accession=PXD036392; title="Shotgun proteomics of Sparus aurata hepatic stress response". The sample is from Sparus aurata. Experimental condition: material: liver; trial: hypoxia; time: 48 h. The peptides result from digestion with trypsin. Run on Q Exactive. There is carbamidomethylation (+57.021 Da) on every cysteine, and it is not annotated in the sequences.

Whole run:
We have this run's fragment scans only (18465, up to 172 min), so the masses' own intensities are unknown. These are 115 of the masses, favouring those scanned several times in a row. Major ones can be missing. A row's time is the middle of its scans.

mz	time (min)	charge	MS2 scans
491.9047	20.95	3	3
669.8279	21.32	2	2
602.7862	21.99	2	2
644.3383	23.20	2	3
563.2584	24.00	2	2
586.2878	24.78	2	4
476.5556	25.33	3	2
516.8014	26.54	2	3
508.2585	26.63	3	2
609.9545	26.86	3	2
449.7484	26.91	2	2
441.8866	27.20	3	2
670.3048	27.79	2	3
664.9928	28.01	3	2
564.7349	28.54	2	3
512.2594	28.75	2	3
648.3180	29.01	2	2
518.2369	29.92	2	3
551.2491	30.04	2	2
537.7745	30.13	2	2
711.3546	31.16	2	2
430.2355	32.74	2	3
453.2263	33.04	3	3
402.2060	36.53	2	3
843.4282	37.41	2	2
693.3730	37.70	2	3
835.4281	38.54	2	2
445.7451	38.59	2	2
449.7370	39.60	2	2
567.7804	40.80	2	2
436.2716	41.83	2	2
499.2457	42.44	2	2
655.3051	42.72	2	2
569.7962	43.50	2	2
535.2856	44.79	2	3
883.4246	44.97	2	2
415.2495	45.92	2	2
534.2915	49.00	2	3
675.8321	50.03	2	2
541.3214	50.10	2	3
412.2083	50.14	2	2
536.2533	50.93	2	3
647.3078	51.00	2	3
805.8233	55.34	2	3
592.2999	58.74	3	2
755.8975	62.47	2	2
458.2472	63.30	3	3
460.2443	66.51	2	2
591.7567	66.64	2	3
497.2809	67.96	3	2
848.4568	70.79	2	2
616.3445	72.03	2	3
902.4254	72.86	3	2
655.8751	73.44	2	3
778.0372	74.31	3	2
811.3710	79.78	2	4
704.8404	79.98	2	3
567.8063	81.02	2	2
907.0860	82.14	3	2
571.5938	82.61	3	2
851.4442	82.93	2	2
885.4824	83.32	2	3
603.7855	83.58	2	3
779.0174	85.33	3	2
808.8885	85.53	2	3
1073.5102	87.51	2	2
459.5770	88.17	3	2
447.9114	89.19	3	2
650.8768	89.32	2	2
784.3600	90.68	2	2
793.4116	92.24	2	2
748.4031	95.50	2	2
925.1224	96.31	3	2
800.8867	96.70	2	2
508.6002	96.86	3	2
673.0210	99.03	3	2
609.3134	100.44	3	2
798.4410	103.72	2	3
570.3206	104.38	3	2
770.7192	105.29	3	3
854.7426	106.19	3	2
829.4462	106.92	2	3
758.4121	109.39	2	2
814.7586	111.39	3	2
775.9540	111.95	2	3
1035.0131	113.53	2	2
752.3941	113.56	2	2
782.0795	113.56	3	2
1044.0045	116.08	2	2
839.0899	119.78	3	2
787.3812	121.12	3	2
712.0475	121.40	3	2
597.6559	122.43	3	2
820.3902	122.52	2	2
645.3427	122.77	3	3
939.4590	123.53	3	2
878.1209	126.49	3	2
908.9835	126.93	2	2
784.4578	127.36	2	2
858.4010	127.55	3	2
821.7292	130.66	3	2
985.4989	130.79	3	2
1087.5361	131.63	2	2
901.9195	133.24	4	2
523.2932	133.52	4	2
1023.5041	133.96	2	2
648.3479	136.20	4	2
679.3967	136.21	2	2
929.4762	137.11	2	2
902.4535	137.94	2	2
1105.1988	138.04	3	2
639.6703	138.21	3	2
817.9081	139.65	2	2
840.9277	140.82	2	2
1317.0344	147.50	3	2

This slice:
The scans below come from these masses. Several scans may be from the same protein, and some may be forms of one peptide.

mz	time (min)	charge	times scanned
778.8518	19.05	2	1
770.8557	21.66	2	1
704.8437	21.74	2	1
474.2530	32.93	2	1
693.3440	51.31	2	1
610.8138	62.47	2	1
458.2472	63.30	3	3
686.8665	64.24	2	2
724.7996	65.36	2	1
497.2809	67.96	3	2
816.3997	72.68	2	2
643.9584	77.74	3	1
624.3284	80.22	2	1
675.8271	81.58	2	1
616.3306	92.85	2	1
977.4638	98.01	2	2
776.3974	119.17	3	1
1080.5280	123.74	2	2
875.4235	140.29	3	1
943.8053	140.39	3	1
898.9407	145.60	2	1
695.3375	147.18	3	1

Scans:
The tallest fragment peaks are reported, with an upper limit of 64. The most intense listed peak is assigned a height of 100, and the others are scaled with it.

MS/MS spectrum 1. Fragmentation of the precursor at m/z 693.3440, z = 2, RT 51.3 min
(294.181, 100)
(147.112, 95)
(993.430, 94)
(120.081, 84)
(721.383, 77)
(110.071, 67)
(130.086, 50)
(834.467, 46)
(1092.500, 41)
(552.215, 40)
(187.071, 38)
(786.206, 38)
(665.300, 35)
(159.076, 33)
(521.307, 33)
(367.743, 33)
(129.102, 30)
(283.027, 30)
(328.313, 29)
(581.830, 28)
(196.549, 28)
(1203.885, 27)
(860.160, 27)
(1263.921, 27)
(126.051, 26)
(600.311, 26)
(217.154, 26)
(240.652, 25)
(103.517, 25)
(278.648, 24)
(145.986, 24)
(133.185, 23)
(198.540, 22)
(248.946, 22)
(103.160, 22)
Peptide call: DANGGHLAEQVFK
Assignment confidence: 0.99
Fragment assignments:
y2: 294.181
y1: 147.112
b10: 993.430
imm F: 120.081
y6: 721.383
imm H: 110.071
y1-NH3: 130.086
y7: 834.467
b11: 1092.500
b6: 552.215
b2: 187.071
b7: 665.300
a2: 159.076
y4: 521.307
y1-H2O: 129.102
y11^2: 600.311

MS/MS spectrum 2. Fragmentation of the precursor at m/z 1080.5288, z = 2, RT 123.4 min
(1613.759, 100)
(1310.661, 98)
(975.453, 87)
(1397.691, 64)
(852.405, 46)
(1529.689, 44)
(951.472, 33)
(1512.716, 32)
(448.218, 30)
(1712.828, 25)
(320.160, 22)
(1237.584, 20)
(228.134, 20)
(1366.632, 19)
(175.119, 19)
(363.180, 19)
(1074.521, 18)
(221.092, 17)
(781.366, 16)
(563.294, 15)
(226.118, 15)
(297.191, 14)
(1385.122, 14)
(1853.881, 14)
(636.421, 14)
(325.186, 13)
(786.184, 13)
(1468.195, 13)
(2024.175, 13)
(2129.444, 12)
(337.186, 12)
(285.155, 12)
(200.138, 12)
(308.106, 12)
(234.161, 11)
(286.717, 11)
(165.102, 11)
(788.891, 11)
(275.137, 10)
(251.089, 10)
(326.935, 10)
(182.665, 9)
Peptide call: YGVQVTDSPYVVASMGVMTR
Assignment confidence: 0.99
Fragment assignments:
y15: 1613.759
y12: 1310.661
y13: 1397.691
y8: 852.405
y9: 951.472
y14: 1512.716
b4: 448.218
y16: 1712.828
b3: 320.160
int(VQ): 228.134
y1: 175.119
b2: 221.092
y7: 781.366
y5: 563.294
int(GVQ): 285.155
int(VQ-CO): 200.138
Further peaks fit a co-eluting peptide: FCPAGVYEYVPLETGDGMR/2 at m/z 1080.99, with b2 308.106, y3 363.180, y9 975.453, y10 1074.521, y11 1237.584, y12 1366.632, y13 1529.689, y17 1853.881

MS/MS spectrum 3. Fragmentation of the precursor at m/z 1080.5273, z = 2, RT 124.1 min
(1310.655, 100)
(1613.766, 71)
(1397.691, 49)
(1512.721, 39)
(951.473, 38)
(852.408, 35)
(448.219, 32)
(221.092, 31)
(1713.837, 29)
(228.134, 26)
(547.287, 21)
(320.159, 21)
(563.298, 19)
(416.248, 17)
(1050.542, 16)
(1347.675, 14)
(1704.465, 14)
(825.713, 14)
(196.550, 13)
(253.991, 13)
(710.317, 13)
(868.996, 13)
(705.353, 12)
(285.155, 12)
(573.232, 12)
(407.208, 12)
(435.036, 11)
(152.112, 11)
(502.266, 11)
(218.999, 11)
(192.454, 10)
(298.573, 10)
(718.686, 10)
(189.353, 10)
The same precursor as scan 2. Recurring here: scan 2's b4, y5, y8, y9, y12, y13, y14 and y15.
Peptide call: YGVQVTDSPYVVASMGVMTR
Assignment confidence: 0.99
Fragment assignments:
y12: 1310.655
y15: 1613.766
y13: 1397.691
y14: 1512.721
y9: 951.473
y8: 852.408
b4: 448.219
b2: 221.092
int(VQ): 228.134
b5: 547.287
b3: 320.159
y5: 563.298
y10: 1050.542
int(GVQ): 285.155
y3: 407.208

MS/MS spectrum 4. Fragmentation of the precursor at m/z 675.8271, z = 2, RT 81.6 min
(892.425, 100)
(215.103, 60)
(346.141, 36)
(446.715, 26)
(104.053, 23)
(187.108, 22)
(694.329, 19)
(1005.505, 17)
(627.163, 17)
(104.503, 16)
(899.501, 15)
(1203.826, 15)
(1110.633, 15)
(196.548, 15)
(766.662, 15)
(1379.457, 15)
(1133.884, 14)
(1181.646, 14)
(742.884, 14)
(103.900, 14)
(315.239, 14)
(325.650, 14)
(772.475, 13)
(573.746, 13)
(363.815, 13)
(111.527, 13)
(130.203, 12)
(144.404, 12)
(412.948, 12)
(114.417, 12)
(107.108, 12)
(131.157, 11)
Peptide call: DVMLPTGSFNNR
Assignment confidence: 0.90
Fragment assignments:
y8: 892.425
b2: 215.103
b3: 346.141
y8^2: 446.715
imm M: 104.053
a2: 187.108
y6: 694.329
y9: 1005.505

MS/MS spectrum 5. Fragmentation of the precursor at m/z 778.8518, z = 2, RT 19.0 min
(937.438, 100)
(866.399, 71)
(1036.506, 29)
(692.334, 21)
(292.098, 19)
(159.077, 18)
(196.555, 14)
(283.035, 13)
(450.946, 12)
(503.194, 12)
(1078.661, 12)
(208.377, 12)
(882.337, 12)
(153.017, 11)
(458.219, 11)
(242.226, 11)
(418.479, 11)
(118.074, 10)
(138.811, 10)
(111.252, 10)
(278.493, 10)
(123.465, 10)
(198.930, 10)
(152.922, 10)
Peptide call: TGASGM[Oxidation]VASSSSSAQGR
Assignment confidence: 0.90
Fragment assignments:
y10: 937.438
y9: 866.399
y11: 1036.506
y7: 692.334
int(SGM[Oxidation]): 292.098
b2: 159.077
b6-H2O: 503.194

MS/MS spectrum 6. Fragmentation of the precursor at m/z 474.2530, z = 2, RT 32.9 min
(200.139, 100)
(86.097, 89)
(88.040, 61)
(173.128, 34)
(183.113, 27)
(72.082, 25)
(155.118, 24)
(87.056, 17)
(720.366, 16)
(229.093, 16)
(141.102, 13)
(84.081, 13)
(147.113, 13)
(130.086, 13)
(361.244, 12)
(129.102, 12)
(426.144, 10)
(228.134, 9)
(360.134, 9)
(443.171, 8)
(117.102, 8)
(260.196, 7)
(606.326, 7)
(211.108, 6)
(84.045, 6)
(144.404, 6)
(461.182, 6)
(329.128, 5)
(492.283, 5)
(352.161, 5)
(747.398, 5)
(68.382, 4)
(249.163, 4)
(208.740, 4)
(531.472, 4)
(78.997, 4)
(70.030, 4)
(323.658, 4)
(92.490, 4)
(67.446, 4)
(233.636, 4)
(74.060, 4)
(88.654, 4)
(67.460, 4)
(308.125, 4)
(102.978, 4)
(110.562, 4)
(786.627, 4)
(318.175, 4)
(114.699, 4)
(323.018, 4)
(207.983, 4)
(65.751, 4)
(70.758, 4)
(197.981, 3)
Peptide call: NINNMTIK
Assignment confidence: 0.99
Fragment assignments:
a2: 200.139
imm L/I: 86.097
a1: 87.056
y6: 720.366
int(NN): 229.093
imm K-NH3: 84.081
y1: 147.113
y1-NH3: 130.086
y3: 361.244
y1-H2O: 129.102
b2: 228.134
int(NNM): 360.134
y2: 260.196
y5: 606.326
b2-NH3: 211.108
int(NNMT): 461.182
y4: 492.283
imm T: 74.060

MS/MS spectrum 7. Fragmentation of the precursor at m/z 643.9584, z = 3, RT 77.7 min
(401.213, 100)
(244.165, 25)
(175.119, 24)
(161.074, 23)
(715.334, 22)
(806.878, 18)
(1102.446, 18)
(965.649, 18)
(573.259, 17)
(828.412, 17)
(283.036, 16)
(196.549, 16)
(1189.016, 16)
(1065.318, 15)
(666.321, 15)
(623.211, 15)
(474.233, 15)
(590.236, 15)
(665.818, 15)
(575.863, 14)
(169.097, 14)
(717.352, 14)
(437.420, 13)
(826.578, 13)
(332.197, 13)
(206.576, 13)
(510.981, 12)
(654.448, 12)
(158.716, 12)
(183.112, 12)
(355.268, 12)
Peptide call: GMEPADPDAPVLAAGDPER plus a sodium ion in place of a proton (+21.982 Da), site not determined
Assignment confidence: 0.40
Not ruled out: other 0.60
Fragment assignments:
y3: 401.213
y1: 175.119
a2: 161.074
y7: 715.334
y16^2: 806.878
b11: 1102.446
y5: 573.259
y8: 828.412
b6: 623.211
int(PA): 169.097

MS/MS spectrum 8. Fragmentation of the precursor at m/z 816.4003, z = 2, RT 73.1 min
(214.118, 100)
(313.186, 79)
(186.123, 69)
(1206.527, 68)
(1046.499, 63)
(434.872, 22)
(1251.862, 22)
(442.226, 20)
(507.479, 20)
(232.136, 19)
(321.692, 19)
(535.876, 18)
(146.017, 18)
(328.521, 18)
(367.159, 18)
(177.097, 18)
Peptide call: NVVICPDASLEEASK
Assignment confidence: 0.90
Fragment assignments:
b2: 214.118
b3: 313.186
a2: 186.123
y11: 1206.527
y10: 1046.499

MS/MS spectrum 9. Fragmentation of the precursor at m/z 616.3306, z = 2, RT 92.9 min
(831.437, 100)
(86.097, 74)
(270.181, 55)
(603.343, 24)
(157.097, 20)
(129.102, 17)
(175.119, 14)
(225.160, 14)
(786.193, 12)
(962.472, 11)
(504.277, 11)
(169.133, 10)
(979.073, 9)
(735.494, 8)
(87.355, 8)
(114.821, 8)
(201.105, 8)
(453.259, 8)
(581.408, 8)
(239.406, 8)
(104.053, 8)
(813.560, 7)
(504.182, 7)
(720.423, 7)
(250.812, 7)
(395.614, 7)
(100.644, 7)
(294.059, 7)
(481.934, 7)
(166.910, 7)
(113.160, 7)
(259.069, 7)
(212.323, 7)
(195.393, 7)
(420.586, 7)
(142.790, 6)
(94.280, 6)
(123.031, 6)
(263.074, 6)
Peptide call: GVLMPMVETVR
Assignment confidence: 0.99
Fragment assignments:
y7: 831.437
imm L/I: 86.097
b3: 270.181
y5: 603.343
b2: 157.097
a2: 129.102
y1: 175.119
y8: 962.472
y4: 504.277
imm M: 104.053

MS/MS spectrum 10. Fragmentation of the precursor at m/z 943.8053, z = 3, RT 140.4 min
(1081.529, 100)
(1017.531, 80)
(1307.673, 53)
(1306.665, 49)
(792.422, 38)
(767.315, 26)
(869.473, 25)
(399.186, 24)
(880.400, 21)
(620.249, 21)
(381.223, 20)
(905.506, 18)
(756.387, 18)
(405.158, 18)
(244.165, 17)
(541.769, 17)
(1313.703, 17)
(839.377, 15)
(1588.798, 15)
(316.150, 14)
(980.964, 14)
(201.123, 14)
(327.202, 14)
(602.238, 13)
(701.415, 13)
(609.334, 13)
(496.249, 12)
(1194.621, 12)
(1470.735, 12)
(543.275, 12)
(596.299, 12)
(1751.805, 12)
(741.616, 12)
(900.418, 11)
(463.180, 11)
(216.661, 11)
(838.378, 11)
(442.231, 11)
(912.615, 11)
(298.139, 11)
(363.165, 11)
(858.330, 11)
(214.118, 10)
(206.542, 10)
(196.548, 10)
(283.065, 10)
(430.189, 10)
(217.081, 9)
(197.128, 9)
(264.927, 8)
Peptide call: ATGAELNVLPFCSQFIPM[Oxidation]EVIDHPK
Assignment confidence: 0.90
Fragment assignments:
y9: 1081.529
y9-CH4SO: 1017.531
int(PFCSQF): 767.315
b9: 869.473
int(PFCSQ): 620.249
y3: 381.223
b8: 756.387
int(PFC): 405.158
y2: 244.165
y16^2: 980.964
int(LNV): 327.202
y5: 609.334
y4: 496.249
y10: 1194.621
b6: 543.275
int(SQF): 363.165
b5: 430.189

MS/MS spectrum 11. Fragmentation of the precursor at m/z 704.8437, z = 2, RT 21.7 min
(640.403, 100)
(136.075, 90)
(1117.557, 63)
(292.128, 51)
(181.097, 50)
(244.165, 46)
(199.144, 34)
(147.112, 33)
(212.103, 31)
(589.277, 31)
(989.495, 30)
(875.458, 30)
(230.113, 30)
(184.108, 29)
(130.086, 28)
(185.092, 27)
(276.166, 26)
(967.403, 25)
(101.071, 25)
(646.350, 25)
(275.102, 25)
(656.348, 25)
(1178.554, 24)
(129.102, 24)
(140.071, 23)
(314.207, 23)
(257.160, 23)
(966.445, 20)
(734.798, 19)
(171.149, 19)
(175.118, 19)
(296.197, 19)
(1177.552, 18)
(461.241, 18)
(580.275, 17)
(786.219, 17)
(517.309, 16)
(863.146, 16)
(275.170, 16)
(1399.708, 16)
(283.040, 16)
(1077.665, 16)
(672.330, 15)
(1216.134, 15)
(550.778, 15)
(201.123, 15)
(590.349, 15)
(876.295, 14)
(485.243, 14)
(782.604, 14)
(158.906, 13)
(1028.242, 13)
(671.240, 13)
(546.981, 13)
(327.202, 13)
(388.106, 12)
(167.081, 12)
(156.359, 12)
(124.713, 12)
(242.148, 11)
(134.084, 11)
Peptide call: YQQNTQEQITR
Assignment confidence: 0.99
Fragment assignments:
imm Y: 136.075
y9: 1117.557
b2: 292.128
y8: 989.495
y7: 875.458
y2: 276.166
imm Q: 101.071
y5: 646.350
b2-NH3: 275.102
y1: 175.118
y4: 517.309

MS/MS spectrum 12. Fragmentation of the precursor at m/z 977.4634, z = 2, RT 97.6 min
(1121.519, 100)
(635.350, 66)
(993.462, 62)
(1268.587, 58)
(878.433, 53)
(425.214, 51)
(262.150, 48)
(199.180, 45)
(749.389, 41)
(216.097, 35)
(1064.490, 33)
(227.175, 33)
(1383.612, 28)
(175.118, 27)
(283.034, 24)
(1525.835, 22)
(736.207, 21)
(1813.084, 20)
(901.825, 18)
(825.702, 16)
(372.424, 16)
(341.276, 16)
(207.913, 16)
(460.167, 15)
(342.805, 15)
Peptide call: LISQEDFGADENPLYSR
Assignment confidence: 0.99
Fragment assignments:
y10: 1121.519
y5: 635.350
y8: 993.462
y11: 1268.587
y7: 878.433
y3: 425.214
y2: 262.150
a2: 199.180
y6: 749.389
int(SQ): 216.097
y9: 1064.490
b2: 227.175
y12: 1383.612
y1: 175.118
int(SQED): 460.167

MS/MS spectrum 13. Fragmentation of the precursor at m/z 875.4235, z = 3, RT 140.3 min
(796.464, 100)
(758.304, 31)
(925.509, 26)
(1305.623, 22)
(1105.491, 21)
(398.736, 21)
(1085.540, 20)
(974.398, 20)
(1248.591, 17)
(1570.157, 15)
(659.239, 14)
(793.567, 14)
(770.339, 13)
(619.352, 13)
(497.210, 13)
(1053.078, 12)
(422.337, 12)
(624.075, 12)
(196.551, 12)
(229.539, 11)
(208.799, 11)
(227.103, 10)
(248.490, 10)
Peptide call: HGGEDYVFSLLTGYCEPPAGVTVR
Assignment confidence: 0.90
Fragment assignments:
y8: 796.464
b7: 758.304
y9: 925.509
y12: 1305.623
b10: 1105.491
y8^2: 398.736
y10: 1085.540
b9-H2O: 974.398
y11: 1248.591
b6: 659.239
int(EP): 227.103

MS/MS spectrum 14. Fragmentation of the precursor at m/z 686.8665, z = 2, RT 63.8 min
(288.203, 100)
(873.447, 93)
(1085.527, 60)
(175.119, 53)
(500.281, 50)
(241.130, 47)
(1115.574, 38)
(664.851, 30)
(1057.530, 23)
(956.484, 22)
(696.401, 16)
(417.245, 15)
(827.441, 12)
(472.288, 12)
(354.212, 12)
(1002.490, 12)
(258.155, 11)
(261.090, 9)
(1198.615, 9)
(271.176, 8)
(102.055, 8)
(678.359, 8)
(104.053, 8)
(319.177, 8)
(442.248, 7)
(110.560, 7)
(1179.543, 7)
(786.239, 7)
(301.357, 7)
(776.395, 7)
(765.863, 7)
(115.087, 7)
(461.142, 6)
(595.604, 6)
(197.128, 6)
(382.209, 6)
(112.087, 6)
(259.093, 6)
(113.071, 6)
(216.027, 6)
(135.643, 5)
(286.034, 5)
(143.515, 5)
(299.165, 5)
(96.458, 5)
Peptide call: TRLEPVMEELR
Assignment confidence: 0.99
Fragment assignments:
y2: 288.203
y7: 873.447
b9: 1085.527
y1: 175.119
b4: 500.281
b2-NH3: 241.130
y9: 1115.574
a9: 1057.530
b8: 956.484
b6: 696.401
y3: 417.245
b7: 827.441
a4: 472.288
b3-NH3: 354.212
y8: 1002.490
b2: 258.155
int(ME): 261.090
b10: 1198.615
y2-NH3: 271.176
imm E: 102.055
imm M: 104.053
y6: 776.395
int(PV): 197.128
imm R-NH3: 112.087
int(EE): 259.093

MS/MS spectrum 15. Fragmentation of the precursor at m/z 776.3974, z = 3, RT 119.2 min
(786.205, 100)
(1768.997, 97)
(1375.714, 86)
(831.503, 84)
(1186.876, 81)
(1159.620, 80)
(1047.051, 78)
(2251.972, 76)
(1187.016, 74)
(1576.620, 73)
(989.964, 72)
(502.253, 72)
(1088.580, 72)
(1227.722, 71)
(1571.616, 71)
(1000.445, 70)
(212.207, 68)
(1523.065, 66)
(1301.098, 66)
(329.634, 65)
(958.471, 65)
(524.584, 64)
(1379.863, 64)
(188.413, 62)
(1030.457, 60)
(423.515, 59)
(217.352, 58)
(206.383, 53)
Peptide call: HNHLPAPWSQADGEELLTLAK
Assignment confidence: 0.60
Not ruled out: other 0.40
Fragment assignments:
y11: 1159.620
b18-H2O^2: 989.964
b4: 502.253
y10: 1088.580

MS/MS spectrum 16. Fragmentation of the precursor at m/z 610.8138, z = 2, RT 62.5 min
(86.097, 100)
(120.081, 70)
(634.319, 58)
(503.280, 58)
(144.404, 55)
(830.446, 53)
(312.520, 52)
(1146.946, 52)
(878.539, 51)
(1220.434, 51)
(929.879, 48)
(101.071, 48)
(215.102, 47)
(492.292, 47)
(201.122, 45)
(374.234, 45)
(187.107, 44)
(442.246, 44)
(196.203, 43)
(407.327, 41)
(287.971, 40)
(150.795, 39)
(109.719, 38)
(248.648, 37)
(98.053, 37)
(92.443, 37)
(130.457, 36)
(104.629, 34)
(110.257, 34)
Peptide call: VDTGTIMEQVK
Assignment confidence: 0.90
Fragment assignments:
imm L/I: 86.097
y5: 634.319
y4: 503.280
y7-H2O: 830.446
imm Q: 101.071
b2: 215.102
y3: 374.234
a2: 187.107

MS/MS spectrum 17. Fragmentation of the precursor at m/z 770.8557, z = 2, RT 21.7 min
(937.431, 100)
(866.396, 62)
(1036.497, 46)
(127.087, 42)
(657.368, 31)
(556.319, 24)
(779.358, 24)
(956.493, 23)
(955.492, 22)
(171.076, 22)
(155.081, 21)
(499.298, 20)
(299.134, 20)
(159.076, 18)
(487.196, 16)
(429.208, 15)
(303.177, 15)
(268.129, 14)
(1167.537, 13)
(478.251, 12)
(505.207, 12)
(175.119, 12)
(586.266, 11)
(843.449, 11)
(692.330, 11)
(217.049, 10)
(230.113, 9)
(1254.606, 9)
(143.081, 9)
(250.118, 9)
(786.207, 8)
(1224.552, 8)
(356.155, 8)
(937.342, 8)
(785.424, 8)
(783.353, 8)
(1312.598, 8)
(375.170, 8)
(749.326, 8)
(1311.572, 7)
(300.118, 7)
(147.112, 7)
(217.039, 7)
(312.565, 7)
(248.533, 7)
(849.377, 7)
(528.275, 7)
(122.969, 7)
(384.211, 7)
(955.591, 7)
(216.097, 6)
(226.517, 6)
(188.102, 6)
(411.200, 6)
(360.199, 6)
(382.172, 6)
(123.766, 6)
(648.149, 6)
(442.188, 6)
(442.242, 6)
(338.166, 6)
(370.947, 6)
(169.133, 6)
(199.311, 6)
Compared with scan 5, the neutral mass is about 15.99 Da lighter. The peaks in common include that scan's b2, y7, y9, y10 and y11.
Peptide call: TGASGMVASSSSSAQGR
Assignment confidence: 0.99
Fragment assignments:
y10: 937.431
y9: 866.396
y11: 1036.497
y8: 779.358
b4-H2O: 299.134
b2: 159.076
b6-H2O: 487.196
y12: 1167.537
b6: 505.207
y1: 175.119
b7-H2O: 586.266
y7: 692.330
b3: 230.113
y13: 1224.552
b5-H2O: 356.155
int(SGMV): 375.170
b10: 849.377
int(GAS): 216.097
y3: 360.199

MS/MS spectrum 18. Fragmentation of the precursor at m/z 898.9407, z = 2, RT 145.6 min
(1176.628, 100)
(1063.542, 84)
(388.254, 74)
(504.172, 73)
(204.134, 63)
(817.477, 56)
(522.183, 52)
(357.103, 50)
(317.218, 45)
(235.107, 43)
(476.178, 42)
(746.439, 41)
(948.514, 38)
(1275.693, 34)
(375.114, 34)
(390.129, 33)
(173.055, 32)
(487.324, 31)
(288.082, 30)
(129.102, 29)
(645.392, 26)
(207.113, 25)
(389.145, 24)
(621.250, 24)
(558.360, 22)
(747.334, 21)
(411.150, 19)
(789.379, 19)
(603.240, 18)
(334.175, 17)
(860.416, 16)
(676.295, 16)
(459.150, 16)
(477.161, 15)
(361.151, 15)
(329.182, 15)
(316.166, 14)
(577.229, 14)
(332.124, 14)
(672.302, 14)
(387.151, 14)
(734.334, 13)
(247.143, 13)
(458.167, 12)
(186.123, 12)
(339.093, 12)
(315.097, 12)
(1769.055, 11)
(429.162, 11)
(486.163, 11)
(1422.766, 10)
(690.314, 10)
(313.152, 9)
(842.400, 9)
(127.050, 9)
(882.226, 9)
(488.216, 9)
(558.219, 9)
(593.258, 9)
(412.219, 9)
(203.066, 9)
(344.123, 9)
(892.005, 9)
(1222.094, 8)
Peptide call: DGDSFVLDMATSAVALGK
Assignment confidence: 0.99
Fragment assignments:
y12: 1176.628
y11: 1063.542
y4: 388.254
b5-H2O: 504.172
y2: 204.134
y9: 817.477
b5: 522.183
b4-H2O: 357.103
y3: 317.218
int(SF): 235.107
y8: 746.439
y10: 948.514
y13: 1275.693
b4: 375.114
b2: 173.055
y5: 487.324
b3: 288.082
y1-H2O: 129.102
y7: 645.392
int(SF-CO): 207.113
b6: 621.250
y6: 558.360
b6-H2O: 603.240
int(SFV): 334.175
int(SAVA): 329.182
int(SFV-H2O): 316.166
b7: 734.334
int(FV): 247.143
y2-H2O: 186.123
y14: 1422.766
a6: 593.258
int(DS): 203.066

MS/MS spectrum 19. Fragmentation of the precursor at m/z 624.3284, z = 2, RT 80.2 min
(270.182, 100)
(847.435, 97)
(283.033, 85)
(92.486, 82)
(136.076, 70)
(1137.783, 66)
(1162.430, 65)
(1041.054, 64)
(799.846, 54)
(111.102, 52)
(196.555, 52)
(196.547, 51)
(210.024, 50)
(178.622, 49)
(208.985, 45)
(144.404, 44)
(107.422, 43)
Peptide call: GVLMPM[Oxidation]VETVR
Assignment confidence: 0.60
Not ruled out: other 0.40
Fragment assignments:
b3: 270.182
y7: 847.435

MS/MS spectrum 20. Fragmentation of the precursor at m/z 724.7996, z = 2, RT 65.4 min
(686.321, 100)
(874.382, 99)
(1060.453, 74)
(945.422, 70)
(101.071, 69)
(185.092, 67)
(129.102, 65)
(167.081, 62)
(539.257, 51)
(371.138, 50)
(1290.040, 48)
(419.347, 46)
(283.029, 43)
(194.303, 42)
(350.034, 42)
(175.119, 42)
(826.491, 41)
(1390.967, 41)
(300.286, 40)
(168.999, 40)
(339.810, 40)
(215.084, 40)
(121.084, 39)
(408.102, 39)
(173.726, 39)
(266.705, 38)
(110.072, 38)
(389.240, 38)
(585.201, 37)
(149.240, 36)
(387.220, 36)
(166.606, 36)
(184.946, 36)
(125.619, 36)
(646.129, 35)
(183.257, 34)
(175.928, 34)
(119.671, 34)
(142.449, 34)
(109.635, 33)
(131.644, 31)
Peptide call: EMQDAGMFYSNR
Assignment confidence: 0.99
Fragment assignments:
y5: 686.321
y7: 874.382
y9: 1060.453
y8: 945.422
imm Q: 101.071
y4: 539.257
b3-H2O: 371.138
y1: 175.119

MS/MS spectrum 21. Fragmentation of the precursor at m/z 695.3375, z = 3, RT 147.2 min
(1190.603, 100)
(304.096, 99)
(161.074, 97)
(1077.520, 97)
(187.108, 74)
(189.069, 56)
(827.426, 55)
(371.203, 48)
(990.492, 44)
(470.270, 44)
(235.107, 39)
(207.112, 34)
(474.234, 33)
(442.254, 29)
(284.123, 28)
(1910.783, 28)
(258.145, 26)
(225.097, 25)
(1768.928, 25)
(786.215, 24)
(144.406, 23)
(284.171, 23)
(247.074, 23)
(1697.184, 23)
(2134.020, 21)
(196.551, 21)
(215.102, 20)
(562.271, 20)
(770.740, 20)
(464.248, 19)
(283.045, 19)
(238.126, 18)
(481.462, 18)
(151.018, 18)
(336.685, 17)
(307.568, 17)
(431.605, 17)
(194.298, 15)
Peptide call: GMDVSFSGILSYIEDVSHK
Assignment confidence: 0.99
Fragment assignments:
y10: 1190.603
b3: 304.096
a2: 161.074
y9: 1077.520
int(VS): 187.108
b2: 189.069
y7: 827.426
y3: 371.203
y8: 990.492
y4: 470.270
int(SF): 235.107
int(SF-CO): 207.112
int(SGI): 258.145
int(SH): 225.097
y2: 284.171
int(MD): 247.074
int(DV): 215.102

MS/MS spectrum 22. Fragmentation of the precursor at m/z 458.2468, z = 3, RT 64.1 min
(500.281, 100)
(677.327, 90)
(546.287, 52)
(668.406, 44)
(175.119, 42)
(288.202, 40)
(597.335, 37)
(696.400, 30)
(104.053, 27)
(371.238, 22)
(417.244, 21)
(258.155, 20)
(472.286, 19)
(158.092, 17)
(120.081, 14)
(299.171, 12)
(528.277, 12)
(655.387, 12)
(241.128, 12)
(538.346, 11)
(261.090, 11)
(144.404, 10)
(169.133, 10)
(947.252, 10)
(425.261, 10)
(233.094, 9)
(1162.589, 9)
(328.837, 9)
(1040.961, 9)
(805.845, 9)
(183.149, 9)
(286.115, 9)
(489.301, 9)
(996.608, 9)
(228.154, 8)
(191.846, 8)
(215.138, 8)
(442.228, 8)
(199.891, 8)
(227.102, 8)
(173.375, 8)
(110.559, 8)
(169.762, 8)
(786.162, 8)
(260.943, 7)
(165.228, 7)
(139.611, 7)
The same neutral mass as scan 14, at another charge and at about the same time. Recurring here: that scan's b2, b4, b6, y1, y2 and y3.
Peptide call: TRLEPVMEELR
Assignment confidence: 0.99
Fragment assignments:
b4: 500.281
y5: 677.327
y4: 546.287
a6: 668.406
y1: 175.119
y2: 288.202
b5: 597.335
b6: 696.400
imm M: 104.053
b3: 371.238
y3: 417.244
b2: 258.155
a4: 472.286
y1-NH3: 158.092
b5^2: 299.171
y4-H2O: 528.277
b2-NH3: 241.128
int(ME): 261.090
int(ME-CO): 233.094
int(EP): 227.102

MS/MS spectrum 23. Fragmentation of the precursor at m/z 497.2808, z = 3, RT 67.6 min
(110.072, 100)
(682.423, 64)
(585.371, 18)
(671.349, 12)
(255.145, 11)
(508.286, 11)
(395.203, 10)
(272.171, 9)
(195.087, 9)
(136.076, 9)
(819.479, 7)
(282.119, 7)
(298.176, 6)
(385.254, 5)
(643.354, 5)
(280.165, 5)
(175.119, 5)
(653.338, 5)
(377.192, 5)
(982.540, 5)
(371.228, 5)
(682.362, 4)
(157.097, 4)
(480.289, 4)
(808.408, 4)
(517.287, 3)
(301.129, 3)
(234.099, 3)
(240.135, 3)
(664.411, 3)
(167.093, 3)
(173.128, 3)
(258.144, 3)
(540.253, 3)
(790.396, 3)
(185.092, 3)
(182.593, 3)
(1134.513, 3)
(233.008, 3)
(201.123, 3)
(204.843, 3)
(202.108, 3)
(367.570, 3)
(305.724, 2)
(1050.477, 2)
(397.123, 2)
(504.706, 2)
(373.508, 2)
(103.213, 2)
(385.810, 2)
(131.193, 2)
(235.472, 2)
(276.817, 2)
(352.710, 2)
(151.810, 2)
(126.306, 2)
Peptide call: HGSIIYHPSLLPR
Assignment confidence: 0.99
Fragment assignments:
imm H: 110.072
y6: 682.423
y5: 585.371
b6: 671.349
y2-NH3: 255.145
b5: 508.286
b4: 395.203
y2: 272.171
b2: 195.087
imm Y: 136.076
y7: 819.479
b3: 282.119
int(PSL): 298.176
y3: 385.254
a6: 643.354
int(PSL-H2O): 280.165
y1: 175.119
b6-H2O: 653.338
b4-H2O: 377.192
y8: 982.540
int(GSII): 371.228
int(PS-CO): 157.097
a5: 480.289
b7: 808.408
int(YH): 301.129
int(GSI-H2O): 240.135
y6-H2O: 664.411
a2: 167.093
int(SI-CO): 173.128
int(GSI): 258.144
b7-H2O: 790.396
int(PS): 185.092
int(SI): 201.123

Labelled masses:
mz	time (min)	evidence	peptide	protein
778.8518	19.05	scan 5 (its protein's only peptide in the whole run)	TGASGM[Oxidation]VASSSSSAQGR	UBL4A (rests on one peptide)
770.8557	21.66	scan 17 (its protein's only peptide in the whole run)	TGASGMVASSSSSAQGR	UBL4A (rests on one peptide)
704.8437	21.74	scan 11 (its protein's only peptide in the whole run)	YQQNTQEQITR	CD151 (rests on one peptide)
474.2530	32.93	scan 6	NINNMTIK	ALDH1L1
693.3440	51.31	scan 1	DANGGHLAEQVFK	Profilin (A0A671WUP5)
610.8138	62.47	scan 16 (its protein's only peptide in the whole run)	VDTGTIMEQVK	Tim13 (rests on one peptide)
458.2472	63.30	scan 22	TRLEPVMEELR	apoa1
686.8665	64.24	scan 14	TRLEPVMEELR	apoa1
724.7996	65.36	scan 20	EMQDAGMFYSNR	CAP1
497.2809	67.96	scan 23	HGSIIYHPSLLPR	ALDH1L1
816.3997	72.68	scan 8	NVVICPDASLEEASK	PARK7
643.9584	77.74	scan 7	GMEPADPDAPVLAAGDPER, carrying a sodium ion in place of a proton (+21.982 Da) at an undetermined site (only a guess)	Uncharacterized oxidoreductase YjmC-like (A0A671UD72), if the peptide is right
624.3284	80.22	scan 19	GVLMPM[Oxidation]VETVR (uncertain)	a variant or close relative of apoa1, if the peptide is right
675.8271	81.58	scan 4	DVMLPTGSFNNR	DECR1
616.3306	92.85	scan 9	GVLMPMVETVR	a variant or close relative of apoa1
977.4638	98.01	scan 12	LISQEDFGADENPLYSR	C-type lectin domain family 4 member M-like (A0A671U7I0)
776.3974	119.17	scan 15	HNHLPAPWSQADGEELLTLAK (uncertain)	uba1, if the peptide is right
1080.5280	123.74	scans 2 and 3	YGVQVTDSPYVVASMGVMTR	phosphoenolpyruvate carboxykinase (GTP) (A0A671VLK4)
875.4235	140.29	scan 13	HGGEDYVFSLLTGYCEPPAGVTVR	Cyc1
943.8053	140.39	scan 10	ATGAELNVLPFCSQFIPM[Oxidation]EVIDHPK	ALDH1L1
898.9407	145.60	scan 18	DGDSFVLDMATSAVALGK	Uncharacterized oxidoreductase YjmC-like (A0A671UD72)
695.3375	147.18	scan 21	GMDVSFSGILSYIEDVSHK	OSGEP

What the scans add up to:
- Scans 6, 10 and 23: 3 peptides of Aldehyde dehydrogenase 1 family member L1 (ALDH1L1, A0A671UEE5). These scans cover residues 95-132 and 460-467 of its 950 residues.
- Scans 9, 14 and 22: 2 peptides of Apolipoprotein A-I (apoa1, O42175) or of its close relatives. Scan 19 may belong here too.